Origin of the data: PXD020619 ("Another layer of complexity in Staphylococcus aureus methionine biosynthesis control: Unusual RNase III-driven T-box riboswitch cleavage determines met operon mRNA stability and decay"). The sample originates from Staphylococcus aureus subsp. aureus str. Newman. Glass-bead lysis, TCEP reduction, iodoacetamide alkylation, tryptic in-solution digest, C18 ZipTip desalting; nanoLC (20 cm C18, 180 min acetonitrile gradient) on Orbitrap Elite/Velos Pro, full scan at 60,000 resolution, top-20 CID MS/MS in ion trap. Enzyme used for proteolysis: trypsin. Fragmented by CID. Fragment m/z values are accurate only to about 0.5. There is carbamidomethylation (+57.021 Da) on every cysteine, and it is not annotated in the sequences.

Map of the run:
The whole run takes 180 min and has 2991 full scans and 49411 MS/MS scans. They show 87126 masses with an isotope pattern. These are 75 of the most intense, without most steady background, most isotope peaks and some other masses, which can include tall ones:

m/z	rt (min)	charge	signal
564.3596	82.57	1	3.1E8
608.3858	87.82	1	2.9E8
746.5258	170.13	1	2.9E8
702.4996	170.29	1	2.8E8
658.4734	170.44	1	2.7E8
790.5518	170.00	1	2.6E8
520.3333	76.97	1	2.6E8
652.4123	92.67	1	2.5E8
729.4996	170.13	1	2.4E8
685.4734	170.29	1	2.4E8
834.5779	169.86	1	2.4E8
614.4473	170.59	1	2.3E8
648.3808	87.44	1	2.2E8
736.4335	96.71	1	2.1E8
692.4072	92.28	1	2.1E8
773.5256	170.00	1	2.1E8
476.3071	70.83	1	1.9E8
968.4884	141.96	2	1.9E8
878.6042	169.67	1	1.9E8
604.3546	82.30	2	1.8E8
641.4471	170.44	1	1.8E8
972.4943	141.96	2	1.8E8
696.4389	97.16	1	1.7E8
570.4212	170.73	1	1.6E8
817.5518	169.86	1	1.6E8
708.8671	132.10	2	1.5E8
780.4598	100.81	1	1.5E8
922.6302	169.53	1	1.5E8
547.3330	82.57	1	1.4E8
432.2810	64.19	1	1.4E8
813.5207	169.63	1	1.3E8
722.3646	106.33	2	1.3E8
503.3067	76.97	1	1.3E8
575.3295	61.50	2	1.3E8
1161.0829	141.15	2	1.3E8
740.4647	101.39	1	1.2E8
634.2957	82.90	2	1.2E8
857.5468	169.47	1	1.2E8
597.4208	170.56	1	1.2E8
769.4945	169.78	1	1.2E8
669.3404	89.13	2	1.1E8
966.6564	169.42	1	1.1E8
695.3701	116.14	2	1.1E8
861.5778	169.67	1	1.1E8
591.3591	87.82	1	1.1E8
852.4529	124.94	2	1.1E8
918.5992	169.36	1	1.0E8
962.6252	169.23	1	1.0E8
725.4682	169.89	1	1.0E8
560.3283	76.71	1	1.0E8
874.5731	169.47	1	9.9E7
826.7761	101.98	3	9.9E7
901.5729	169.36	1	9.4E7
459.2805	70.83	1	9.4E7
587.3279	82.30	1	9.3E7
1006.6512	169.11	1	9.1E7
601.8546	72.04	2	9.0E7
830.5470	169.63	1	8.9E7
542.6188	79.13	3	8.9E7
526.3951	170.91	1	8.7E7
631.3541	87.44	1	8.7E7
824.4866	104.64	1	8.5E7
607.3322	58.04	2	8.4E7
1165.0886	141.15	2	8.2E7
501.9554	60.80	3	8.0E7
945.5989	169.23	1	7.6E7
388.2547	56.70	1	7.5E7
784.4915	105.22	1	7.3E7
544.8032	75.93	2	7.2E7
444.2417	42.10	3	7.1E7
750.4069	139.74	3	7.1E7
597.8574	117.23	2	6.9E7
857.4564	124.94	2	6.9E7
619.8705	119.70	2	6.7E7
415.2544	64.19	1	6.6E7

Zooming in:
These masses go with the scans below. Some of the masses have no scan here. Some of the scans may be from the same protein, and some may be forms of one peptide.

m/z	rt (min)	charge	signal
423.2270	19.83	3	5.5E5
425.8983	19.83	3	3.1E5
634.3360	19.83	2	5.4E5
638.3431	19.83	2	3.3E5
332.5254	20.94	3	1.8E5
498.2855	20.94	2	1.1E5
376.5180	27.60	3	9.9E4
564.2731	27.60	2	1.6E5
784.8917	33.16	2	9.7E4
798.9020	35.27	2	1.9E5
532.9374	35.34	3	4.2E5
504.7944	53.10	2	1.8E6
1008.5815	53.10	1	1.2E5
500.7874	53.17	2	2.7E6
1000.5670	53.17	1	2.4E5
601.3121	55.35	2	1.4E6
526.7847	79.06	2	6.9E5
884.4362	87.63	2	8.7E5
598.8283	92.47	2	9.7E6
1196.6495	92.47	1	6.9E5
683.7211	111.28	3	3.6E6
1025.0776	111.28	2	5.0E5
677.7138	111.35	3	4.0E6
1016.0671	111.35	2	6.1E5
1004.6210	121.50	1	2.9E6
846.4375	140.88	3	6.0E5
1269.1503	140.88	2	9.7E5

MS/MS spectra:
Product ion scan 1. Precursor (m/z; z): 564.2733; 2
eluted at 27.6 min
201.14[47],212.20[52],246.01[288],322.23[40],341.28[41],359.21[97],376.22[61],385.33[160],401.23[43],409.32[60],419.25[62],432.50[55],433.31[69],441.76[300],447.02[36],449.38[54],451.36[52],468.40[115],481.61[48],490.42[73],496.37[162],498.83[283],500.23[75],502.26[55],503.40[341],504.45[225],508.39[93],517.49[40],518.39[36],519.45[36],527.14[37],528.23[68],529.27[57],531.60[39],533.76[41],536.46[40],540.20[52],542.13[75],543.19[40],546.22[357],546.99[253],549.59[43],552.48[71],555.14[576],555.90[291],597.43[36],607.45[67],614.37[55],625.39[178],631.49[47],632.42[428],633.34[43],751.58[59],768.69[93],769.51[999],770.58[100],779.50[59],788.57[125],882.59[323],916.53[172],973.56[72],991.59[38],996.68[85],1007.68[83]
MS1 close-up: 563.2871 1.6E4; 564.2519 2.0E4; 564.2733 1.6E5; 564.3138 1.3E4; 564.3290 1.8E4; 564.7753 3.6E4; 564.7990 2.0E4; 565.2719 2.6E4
Match: MNIHEYQGK(+8)
Estimated confidence: confident, 99%
Fragment matches: y2 (212.20); y4 (503.40); y5 (632.42); y6 (769.51); y6²⁺ (385.33); y7 (882.59); y7²⁺ (441.76); y8 (996.68); y8²⁺ (498.83); b3 (359.21); b4 (496.37); b5 (625.39); b6 (788.57); b7 (916.53); b8 (973.56); y3-H2O (322.23); y5-H2O (614.37); b3-H2O (341.28); b5-H2O (607.45); a4 (468.40); a5 (597.43); parent-H2O²⁺ (555.14); y5 M+1 (633.34); y6 M+1 (770.58)

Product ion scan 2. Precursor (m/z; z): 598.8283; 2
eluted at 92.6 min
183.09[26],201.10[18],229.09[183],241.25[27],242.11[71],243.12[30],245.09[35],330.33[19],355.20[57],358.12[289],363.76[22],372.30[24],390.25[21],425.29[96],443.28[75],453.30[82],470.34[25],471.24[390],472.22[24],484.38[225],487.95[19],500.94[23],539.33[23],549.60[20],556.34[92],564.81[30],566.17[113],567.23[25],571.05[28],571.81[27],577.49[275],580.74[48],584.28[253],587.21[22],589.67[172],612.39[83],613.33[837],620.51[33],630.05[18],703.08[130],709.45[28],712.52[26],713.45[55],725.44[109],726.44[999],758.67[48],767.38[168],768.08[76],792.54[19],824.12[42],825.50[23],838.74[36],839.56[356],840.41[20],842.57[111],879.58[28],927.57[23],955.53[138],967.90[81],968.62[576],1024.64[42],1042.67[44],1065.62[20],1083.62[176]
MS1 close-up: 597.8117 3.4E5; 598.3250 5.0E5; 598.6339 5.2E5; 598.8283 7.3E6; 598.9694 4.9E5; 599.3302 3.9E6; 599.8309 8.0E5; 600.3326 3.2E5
Match: IDELIEEISK(+8)
Estimated confidence: confident, 99%
Fragment matches: y2 (242.11); y3 (355.20); y4 (484.38); y5 (613.33); y6 (726.44); y6²⁺ (363.76); y7 (839.56); y8 (968.62); y9 (1083.62); b2 (229.09); b3 (358.12); b4 (471.24); b5 (584.28); b6 (713.45); b7 (842.57); b8 (955.53); b9 (1042.67); y6-NH3 (709.45); y9-H2O (1065.62); b4-H2O (453.30); b9-H2O (1024.64); a2 (201.10); a4 (443.28); a5 (556.34); a8 (927.57); parent-H2O²⁺ (589.67); b4 M+1 (472.22); y7 M+1 (840.41)

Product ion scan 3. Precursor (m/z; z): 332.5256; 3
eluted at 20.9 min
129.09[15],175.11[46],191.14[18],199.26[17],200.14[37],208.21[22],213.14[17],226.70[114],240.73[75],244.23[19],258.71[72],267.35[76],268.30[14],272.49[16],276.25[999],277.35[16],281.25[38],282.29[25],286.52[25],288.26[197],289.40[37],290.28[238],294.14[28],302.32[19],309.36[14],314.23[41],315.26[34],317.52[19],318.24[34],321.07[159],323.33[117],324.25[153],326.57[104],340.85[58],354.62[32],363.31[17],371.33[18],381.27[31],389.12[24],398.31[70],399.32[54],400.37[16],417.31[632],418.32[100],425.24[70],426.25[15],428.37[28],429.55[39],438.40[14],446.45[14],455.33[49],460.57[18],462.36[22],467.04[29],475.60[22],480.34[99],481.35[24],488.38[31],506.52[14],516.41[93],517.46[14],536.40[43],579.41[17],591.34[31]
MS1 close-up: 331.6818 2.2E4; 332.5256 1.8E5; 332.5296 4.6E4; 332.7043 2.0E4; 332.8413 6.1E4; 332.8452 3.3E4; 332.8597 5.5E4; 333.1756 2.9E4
Match: HKDVVELR
Estimated confidence: confident, 99%
Fragment matches: y1 (175.11); y2 (288.26); y3 (417.31); y4 (516.41); y4²⁺ (258.71); b3 (381.27); b4 (480.34); b4²⁺ (240.73); b5²⁺ (290.28); parent-H2O³⁺ (326.57); y3 M+1 (418.32); b4 M+1 (481.35); y4 M+1 (517.46)

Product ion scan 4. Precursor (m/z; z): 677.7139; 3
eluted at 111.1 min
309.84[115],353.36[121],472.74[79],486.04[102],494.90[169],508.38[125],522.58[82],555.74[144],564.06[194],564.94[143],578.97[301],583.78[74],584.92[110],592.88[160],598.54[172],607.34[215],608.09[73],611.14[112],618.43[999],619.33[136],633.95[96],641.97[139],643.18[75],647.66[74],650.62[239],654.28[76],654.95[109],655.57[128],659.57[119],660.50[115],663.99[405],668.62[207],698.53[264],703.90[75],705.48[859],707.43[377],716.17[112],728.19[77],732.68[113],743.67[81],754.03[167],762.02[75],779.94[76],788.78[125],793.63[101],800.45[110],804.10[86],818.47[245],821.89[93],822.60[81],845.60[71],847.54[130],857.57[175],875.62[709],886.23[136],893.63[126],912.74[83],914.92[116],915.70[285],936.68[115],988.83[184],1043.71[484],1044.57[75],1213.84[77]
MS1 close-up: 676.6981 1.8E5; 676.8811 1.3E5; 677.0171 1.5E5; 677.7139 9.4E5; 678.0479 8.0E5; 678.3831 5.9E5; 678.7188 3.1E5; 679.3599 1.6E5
Match: IFKETIDPVIGLSPFQAR
Estimated confidence: confident, 99%
Fragment matches: y5 (618.43); y5²⁺ (309.84); y6 (705.48); y6²⁺ (353.36); y7 (818.47); y8 (875.62); y9²⁺ (494.90); y11²⁺ (592.88); y12²⁺ (650.62); y15²⁺ (821.89); y16²⁺ (886.23); b6 (732.68); b7 (847.54); b8²⁺ (472.74); b9 (1043.71); b9²⁺ (522.58); b10²⁺ (578.97); b11 (1213.84); b11²⁺ (607.34); b12²⁺ (663.99); b16²⁺ (893.63); y8-H2O (857.57); y9-H2O²⁺ (486.04); b11-H2O²⁺ (598.54); b12-H2O²⁺ (654.95); y5 M+1 (619.33); b9 M+1 (1044.57)

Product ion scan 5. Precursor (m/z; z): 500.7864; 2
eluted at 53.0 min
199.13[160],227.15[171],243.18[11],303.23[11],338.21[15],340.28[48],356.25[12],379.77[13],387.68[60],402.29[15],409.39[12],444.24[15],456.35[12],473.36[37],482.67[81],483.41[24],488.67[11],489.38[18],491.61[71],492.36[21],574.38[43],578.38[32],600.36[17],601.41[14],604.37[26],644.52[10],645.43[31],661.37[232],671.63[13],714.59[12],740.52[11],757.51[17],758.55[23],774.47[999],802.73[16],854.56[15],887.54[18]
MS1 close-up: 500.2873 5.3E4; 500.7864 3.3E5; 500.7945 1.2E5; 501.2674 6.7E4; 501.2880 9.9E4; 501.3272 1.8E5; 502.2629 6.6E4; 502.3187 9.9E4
Match: IILGDENVK
Estimated confidence: confident, 99%
Fragment matches: y5 (604.37); y6 (661.37); y7 (774.47); y7²⁺ (387.68); b2 (227.15); b3 (340.28); b8 (854.56); a2 (199.13)

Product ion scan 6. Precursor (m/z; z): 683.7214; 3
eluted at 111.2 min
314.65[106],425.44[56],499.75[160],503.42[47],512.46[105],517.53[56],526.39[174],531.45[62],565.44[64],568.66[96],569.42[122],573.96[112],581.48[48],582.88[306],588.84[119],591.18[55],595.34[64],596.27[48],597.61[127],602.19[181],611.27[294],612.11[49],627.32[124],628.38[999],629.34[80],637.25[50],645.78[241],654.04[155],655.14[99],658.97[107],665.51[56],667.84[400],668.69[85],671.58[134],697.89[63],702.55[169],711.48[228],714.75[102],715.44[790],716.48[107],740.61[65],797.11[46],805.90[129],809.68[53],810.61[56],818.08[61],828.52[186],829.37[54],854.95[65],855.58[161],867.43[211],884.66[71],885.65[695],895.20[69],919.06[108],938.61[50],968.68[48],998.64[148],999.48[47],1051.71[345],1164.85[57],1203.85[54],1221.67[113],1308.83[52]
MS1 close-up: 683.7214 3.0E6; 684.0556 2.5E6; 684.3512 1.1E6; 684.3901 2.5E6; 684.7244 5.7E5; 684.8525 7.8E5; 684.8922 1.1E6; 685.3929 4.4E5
Match: IFK(+8)ETIDPVIGLSPFQAR(+10)
Estimated confidence: confident, 99%
Fragment matches: y4 (531.45); y5 (628.38); y6 (715.44); y7 (828.52); y8 (885.65); y9 (998.64); y9²⁺ (499.75); y16²⁺ (895.20); y17²⁺ (968.68); b5 (627.32); b6 (740.61); b7 (855.58); b9 (1051.71); b10 (1164.85); b10²⁺ (582.88); b11 (1221.67); b12²⁺ (667.84); b13²⁺ (711.48); y7-H2O (810.61); y15-H2O²⁺ (818.08); b9-H2O²⁺ (517.53); b10-H2O²⁺ (573.96); b12-H2O²⁺ (658.97); b13-H2O²⁺ (702.55); y5²⁺ or b5²⁺ (314.65); b4 or b9²⁺ (526.39); y5 M+1 (629.34); y6 M+1 (716.48); y7 M+1 (829.37); y9 M+1 (999.48)

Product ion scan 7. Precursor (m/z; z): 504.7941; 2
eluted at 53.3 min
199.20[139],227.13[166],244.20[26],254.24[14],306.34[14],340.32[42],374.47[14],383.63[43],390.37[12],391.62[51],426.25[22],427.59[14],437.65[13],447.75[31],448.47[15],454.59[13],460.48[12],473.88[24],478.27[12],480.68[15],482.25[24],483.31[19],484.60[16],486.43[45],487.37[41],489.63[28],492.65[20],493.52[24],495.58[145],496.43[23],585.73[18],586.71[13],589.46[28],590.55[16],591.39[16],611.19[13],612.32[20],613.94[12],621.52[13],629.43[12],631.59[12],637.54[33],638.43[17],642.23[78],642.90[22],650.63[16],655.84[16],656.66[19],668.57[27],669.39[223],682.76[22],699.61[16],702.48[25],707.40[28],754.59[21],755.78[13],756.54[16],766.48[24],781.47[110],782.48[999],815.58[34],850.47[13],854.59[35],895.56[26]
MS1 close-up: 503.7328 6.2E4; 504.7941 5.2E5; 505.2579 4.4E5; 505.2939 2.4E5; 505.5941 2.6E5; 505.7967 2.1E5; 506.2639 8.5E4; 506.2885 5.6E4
Relative to scan 5, this peptide measures about 8.02 Da heavier. Recurring here: scan 5's b2, b3 and b8. Shifted by that mass: that scan's y6 to 669.39, y7 to 782.48.
Match: IILGDENVK(+8)
Estimated confidence: confident, 99%
Fragment matches: y6 (669.39); y7 (782.48); y8 (895.56); b2 (227.13); b3 (340.32); b8 (854.59); a2 (199.20); parent-H2O²⁺ (495.58)

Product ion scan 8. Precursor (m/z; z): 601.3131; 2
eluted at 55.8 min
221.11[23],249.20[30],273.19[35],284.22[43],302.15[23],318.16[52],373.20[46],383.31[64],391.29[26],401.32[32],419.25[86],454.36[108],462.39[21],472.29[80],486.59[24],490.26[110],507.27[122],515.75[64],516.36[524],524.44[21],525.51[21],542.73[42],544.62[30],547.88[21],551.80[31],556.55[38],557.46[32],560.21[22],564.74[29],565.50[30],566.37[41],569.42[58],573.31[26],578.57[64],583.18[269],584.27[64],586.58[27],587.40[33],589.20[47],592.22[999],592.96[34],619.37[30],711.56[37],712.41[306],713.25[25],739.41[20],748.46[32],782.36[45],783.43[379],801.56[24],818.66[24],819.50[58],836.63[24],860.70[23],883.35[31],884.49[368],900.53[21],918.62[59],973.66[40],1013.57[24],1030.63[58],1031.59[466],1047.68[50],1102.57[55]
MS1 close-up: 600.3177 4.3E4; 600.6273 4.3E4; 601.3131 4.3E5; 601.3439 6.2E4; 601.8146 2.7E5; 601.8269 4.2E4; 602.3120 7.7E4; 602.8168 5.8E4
Match: VAFTAEEAVEK(+8)
Estimated confidence: confident, 99%
Fragment matches: y2 (284.22); y3 (383.31); y4 (454.36); y5 (583.18); y6 (712.41); y7 (783.43); y8 (884.49); y9 (1031.59); y9²⁺ (516.36); y10 (1102.57); y10²⁺ (551.80); b3 (318.16); b4 (419.25); b5 (490.26); b6 (619.37); b7 (748.46); b8 (819.50); b9 (918.62); b10 (1047.68); y5-NH3 (566.37); y9-H2O (1013.57); y9-H2O²⁺ (507.27); b4-H2O (401.32); b5-H2O (472.29); b9-H2O (900.53); a4 (391.29); parent-H2O²⁺ (592.22); y5 M+1 (584.27); y6 M+1 (713.25)

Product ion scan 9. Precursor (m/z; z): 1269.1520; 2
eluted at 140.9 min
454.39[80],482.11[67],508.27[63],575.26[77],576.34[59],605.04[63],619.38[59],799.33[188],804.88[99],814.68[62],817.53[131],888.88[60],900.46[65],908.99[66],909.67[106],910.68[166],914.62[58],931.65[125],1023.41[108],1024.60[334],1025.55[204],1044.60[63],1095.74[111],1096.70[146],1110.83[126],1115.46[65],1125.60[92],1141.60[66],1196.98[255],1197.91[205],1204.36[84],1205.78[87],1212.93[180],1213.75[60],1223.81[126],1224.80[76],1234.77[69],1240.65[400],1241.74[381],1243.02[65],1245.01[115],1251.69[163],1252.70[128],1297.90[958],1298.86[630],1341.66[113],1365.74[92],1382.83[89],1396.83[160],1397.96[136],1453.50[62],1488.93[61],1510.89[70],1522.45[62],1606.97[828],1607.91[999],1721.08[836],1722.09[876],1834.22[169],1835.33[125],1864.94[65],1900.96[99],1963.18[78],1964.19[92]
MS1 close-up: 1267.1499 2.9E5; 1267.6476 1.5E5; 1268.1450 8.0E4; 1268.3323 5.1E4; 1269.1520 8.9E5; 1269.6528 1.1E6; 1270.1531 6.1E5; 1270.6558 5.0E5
Match: DCSIVEINPLVTTADGDVLALDAK(+8)
Estimated confidence: fairly confident, 90%
Fragment matches: y4 (454.39); y9 (909.67); y10 (1024.60); y11 (1095.74); y12 (1196.98); y13 (1297.90); y14 (1396.83); y16 (1606.97); y17 (1721.08); y18 (1834.22); y19 (1963.18); b5 (575.26); b7 (817.53); b8 (931.65); b10 (1141.60); b11 (1240.65); b12 (1341.66); b7-H2O (799.33); b8-NH3 (914.62); b11-NH3 (1223.81); a11 (1212.93); y10 M+1 (1025.55); y12 M+1 (1197.91); b11-NH3 M+1 (1224.80); b11 M+1 (1241.74); y13 M+1 (1298.86); y14 M+1 (1397.96); y16 M+1 (1607.91); y17 M+1 (1722.09); y18 M+1 (1835.33); y19 M+1 (1964.19)

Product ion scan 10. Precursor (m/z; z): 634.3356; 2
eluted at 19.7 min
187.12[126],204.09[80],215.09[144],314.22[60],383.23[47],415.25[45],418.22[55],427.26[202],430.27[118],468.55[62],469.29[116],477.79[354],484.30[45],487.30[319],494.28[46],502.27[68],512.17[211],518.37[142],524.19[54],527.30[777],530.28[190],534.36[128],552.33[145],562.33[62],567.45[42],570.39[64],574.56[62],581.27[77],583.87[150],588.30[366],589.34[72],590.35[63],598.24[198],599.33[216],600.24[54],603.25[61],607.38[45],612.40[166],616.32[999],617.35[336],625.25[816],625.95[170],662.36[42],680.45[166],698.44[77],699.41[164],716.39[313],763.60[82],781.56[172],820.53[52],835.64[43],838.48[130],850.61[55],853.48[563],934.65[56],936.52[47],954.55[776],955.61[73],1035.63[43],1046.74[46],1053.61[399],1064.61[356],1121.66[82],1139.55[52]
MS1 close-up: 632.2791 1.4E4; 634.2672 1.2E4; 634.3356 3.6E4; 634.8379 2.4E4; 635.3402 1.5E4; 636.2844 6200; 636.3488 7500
Match: TLVTHQTGPEGK
Estimated confidence: confident, 99%
Fragment matches: y2 (204.09); y4 (430.27); y5 (487.30); y6 (588.30); y7 (716.39); y8 (853.48); y8²⁺ (427.26); y9 (954.55); y9²⁺ (477.79); y10 (1053.61); y10²⁺ (527.30); y11²⁺ (583.87); b2 (215.09); b3 (314.22); b4 (415.25); b5 (552.33); b6 (680.45); b7 (781.56); b8 (838.48); b10 (1064.61); b11 (1121.66); y5-H2O (469.29); y6-H2O (570.39); y7-H2O (698.44); y7-NH3 (699.41); y9-H2O (936.52); y10-H2O (1035.63); y10-H2O²⁺ (518.37); b5-H2O (534.36); b6-H2O (662.36); b7-H2O (763.60); b8-H2O (820.53); a2 or y2-NH3 (187.12); parent-H2O²⁺ (625.25); y6 M+1 (589.34); y9 M+1 (955.61)

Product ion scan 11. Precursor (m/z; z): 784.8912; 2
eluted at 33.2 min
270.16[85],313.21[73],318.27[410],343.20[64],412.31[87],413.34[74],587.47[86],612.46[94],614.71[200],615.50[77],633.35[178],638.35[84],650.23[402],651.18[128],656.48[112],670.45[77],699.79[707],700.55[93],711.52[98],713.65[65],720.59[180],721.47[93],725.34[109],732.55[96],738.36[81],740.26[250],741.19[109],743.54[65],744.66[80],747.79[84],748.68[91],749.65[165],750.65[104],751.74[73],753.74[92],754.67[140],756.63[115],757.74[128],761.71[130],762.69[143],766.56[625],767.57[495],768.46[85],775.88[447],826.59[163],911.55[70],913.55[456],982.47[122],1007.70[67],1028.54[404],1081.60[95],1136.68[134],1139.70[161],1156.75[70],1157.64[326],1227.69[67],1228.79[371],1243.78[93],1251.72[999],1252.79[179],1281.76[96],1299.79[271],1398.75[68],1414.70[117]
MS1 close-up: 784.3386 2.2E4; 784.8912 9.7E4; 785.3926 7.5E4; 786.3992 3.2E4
Match: AVVAAEDSGK(+8)AEDYK(+8)
Estimated confidence: confident, 99%
Fragment matches: y2 (318.27); y5 (633.35); y7 (826.59); y8 (913.55); y9 (1028.54); y10 (1157.64); y11 (1228.79); y12 (1299.79); y12²⁺ (650.23); y13 (1398.75); y13²⁺ (699.79); y14²⁺ (749.65); b3 (270.16); b5 (412.31); b7 (656.48); b8 (743.54); b11 (1007.70); b12 (1136.68); b13 (1251.72); b14 (1414.70); b7-H2O (638.35); a4 (313.21); parent-H2O²⁺ (775.88); b13 M+1 (1252.79)

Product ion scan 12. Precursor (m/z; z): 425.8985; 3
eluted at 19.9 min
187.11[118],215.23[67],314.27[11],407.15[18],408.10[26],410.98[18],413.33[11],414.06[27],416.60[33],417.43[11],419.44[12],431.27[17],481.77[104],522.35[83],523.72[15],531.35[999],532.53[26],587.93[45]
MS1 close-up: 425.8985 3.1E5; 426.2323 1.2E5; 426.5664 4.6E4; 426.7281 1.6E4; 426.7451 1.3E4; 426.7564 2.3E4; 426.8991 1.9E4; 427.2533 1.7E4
Compared with scan 10, the neutral mass is about 8.02 Da heavier. Recurring here: scan 10's b2. Shifted by that mass, divided by the ion's charge: scan 10's y9²⁺ to 481.77, y10²⁺ to 531.35, y11²⁺ to 587.93.
Match: TLVTHQTGPEGK(+8)
Estimated confidence: confident, 99%
Fragment matches: y9²⁺ (481.77); y10²⁺ (531.35); y11²⁺ (587.93); b2 (215.23); y10-H2O²⁺ (522.35); a2 (187.11)

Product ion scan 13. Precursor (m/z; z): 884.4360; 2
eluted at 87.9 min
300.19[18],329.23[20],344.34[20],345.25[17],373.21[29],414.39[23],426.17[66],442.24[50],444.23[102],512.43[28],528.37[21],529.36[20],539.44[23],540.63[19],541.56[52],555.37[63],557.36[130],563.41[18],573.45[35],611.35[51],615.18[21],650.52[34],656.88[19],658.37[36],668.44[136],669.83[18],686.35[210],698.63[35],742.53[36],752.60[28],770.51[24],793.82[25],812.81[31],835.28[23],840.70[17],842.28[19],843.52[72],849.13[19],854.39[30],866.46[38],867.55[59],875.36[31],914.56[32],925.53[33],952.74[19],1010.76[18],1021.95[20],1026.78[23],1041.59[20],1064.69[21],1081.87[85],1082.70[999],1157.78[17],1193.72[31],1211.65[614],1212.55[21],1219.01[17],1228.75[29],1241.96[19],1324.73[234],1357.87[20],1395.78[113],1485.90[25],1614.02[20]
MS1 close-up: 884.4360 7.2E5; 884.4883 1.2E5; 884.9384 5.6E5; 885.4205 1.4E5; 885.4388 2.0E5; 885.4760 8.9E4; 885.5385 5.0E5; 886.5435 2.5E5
Match: DSGLAIEPAATMAEGAQK(+8)
Estimated confidence: confident, 99%
Fragment matches: y6 (611.35); y7 (742.53); y8 (843.52); y9 (914.56); y11 (1082.70); y12 (1211.65); y13 (1324.73); y14 (1395.78); y14²⁺ (698.63); b4 (373.21); b5 (444.23); b6 (557.36); b7 (686.35); b9 (854.39); b10 (925.53); b13 (1228.75); y11-H2O (1064.69); y12-H2O (1193.72); b5-H2O (426.17); b6-H2O (539.44); b7-H2O (668.44); a7 (658.37); y12 M+1 (1212.55)

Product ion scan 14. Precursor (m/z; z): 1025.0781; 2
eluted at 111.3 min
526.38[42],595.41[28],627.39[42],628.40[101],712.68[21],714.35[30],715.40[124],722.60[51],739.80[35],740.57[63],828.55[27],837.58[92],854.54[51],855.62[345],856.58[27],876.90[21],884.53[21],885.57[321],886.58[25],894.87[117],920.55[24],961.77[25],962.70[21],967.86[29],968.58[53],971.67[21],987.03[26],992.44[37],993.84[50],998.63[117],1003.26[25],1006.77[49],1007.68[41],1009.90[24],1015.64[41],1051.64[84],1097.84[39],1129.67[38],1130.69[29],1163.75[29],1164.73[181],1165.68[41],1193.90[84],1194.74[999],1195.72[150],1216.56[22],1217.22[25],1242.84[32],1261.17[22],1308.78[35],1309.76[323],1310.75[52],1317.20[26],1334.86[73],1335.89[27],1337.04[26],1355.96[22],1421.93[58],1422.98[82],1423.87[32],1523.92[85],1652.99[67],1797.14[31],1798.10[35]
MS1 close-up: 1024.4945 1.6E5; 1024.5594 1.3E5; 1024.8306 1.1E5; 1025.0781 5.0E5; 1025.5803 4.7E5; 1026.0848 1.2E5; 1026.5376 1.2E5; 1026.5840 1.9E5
The same neutral mass as scan 6, at another charge and at about the same time. Shared peaks include that scan's b10, y5, y6, y7, y8, y9, y16²⁺ and y17²⁺.
Match: IFK(+8)ETIDPVIGLSPFQAR(+10)
Estimated confidence: confident, 99%
Fragment matches: y5 (628.40); y6 (715.40); y7 (828.55); y8 (885.57); y9 (998.63); y10 (1097.84); y11 (1194.74); y12 (1309.76); y13 (1422.98); y14 (1523.92); y15 (1652.99); y16²⁺ (894.87); y17²⁺ (968.58); b4 (526.38); b5 (627.39); b6 (740.57); b7 (855.62); b9 (1051.64); b10 (1164.73); b12 (1334.86); b13 (1421.93); b6-H2O (722.60); b7-H2O (837.58); b7 M+1 (856.58); y8 M+1 (886.58); b10 M+1 (1165.68); y11 M+1 (1195.72); y12 M+1 (1310.75); b12 M+1 (1335.89); y13 M+1 (1423.87)

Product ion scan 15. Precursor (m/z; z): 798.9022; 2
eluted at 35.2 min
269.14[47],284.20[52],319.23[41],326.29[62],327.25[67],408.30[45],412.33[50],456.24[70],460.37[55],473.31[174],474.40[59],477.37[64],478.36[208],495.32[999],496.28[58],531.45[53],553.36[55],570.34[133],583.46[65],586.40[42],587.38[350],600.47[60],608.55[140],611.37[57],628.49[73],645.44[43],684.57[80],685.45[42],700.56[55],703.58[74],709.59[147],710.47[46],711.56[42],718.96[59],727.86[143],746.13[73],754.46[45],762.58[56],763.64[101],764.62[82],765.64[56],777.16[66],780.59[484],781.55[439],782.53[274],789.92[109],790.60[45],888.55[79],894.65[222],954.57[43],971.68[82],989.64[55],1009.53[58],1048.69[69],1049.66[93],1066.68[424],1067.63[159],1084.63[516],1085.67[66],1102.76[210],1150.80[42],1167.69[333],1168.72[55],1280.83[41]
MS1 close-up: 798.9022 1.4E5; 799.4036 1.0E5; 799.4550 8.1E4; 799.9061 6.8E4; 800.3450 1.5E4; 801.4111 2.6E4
Match: AASSLTGDNATIPNHK
Estimated confidence: confident, 99%
Fragment matches: y2 (284.20); y4 (495.32); y5 (608.55); y6 (709.59); y7 (780.59); y8 (894.65); y10 (1066.68); y11 (1167.69); y12 (1280.83); y13²⁺ (684.57); y14²⁺ (727.86); b6 (531.45); b8 (703.58); b10 (888.55); b11 (989.64); b12 (1102.76); y4-H2O (477.37); y4-NH3 (478.36); y7-H2O (762.58); y10-H2O (1048.69); y10-NH3 (1049.66); b5-H2O (412.33); b7-H2O (570.34); b11-H2O (971.68); b12-H2O (1084.63); y15²⁺ or y7-NH3 (763.64); parent-H2O²⁺ (789.92); y4 M+1 (496.28); y6 M+1 (710.47); y10 M+1 (1067.63); y11 M+1 (1168.72)

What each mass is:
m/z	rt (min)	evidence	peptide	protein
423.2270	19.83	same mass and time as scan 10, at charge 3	TLVTHQTGPEGK	sucC
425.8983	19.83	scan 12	TLVTHQTGPEGK(+8)	sucC
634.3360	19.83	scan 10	TLVTHQTGPEGK	sucC
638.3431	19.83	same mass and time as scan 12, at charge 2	TLVTHQTGPEGK(+8)	sucC
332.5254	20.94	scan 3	HKDVVELR	sucC
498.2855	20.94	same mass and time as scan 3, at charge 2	HKDVVELR	sucC
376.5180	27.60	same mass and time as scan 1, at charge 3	MNIHEYQGK(+8)	sucC
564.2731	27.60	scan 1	MNIHEYQGK(+8)	sucC
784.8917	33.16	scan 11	AVVAAEDSGK(+8)AEDYK(+8)	SAV0968
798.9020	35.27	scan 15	AASSLTGDNATIPNHK	SAV0968
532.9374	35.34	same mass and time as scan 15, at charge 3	AASSLTGDNATIPNHK	SAV0968
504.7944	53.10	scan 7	IILGDENVK(+8)	sucC
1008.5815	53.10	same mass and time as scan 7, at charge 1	IILGDENVK(+8)	sucC
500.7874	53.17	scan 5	IILGDENVK	sucC
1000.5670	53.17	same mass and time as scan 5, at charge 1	IILGDENVK	sucC
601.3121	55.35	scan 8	VAFTAEEAVEK(+8)	sucC
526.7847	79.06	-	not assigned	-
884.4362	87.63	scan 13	DSGLAIEPAATMAEGAQK(+8)	sucC
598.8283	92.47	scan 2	IDELIEEISK(+8)	SAV0968
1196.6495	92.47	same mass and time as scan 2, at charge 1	IDELIEEISK(+8)	SAV0968
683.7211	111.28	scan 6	IFK(+8)ETIDPVIGLSPFQAR(+10)	sucC
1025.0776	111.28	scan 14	IFK(+8)ETIDPVIGLSPFQAR(+10)	sucC
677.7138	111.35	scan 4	IFKETIDPVIGLSPFQAR	sucC
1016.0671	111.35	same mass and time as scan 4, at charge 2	IFKETIDPVIGLSPFQAR	sucC
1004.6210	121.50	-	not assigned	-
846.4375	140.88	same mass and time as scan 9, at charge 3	DCSIVEINPLVTTADGDVLALDAK(+8)	sucC
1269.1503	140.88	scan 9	DCSIVEINPLVTTADGDVLALDAK(+8)	sucC

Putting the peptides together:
- Scans 1, 3, 4, 5, 6, 7, 8, 9, 10, 12, 13 and 14: 8 peptides of Succinate--CoA ligase [ADP-forming] subunit beta (sucC, A6QGE5). These scans cover residues 1-9, 24-34, 80-91, 144-161, 192-215, 226-233, 304-312 and 363-380 of its 388 residues.
- Scans 2, 11 and 15: 3 peptides of Uncharacterized protein SAV0968 (SAV0968, Q99VC2). These scans cover residues 63-77, 122-137 and 241-250 of its 300 residues.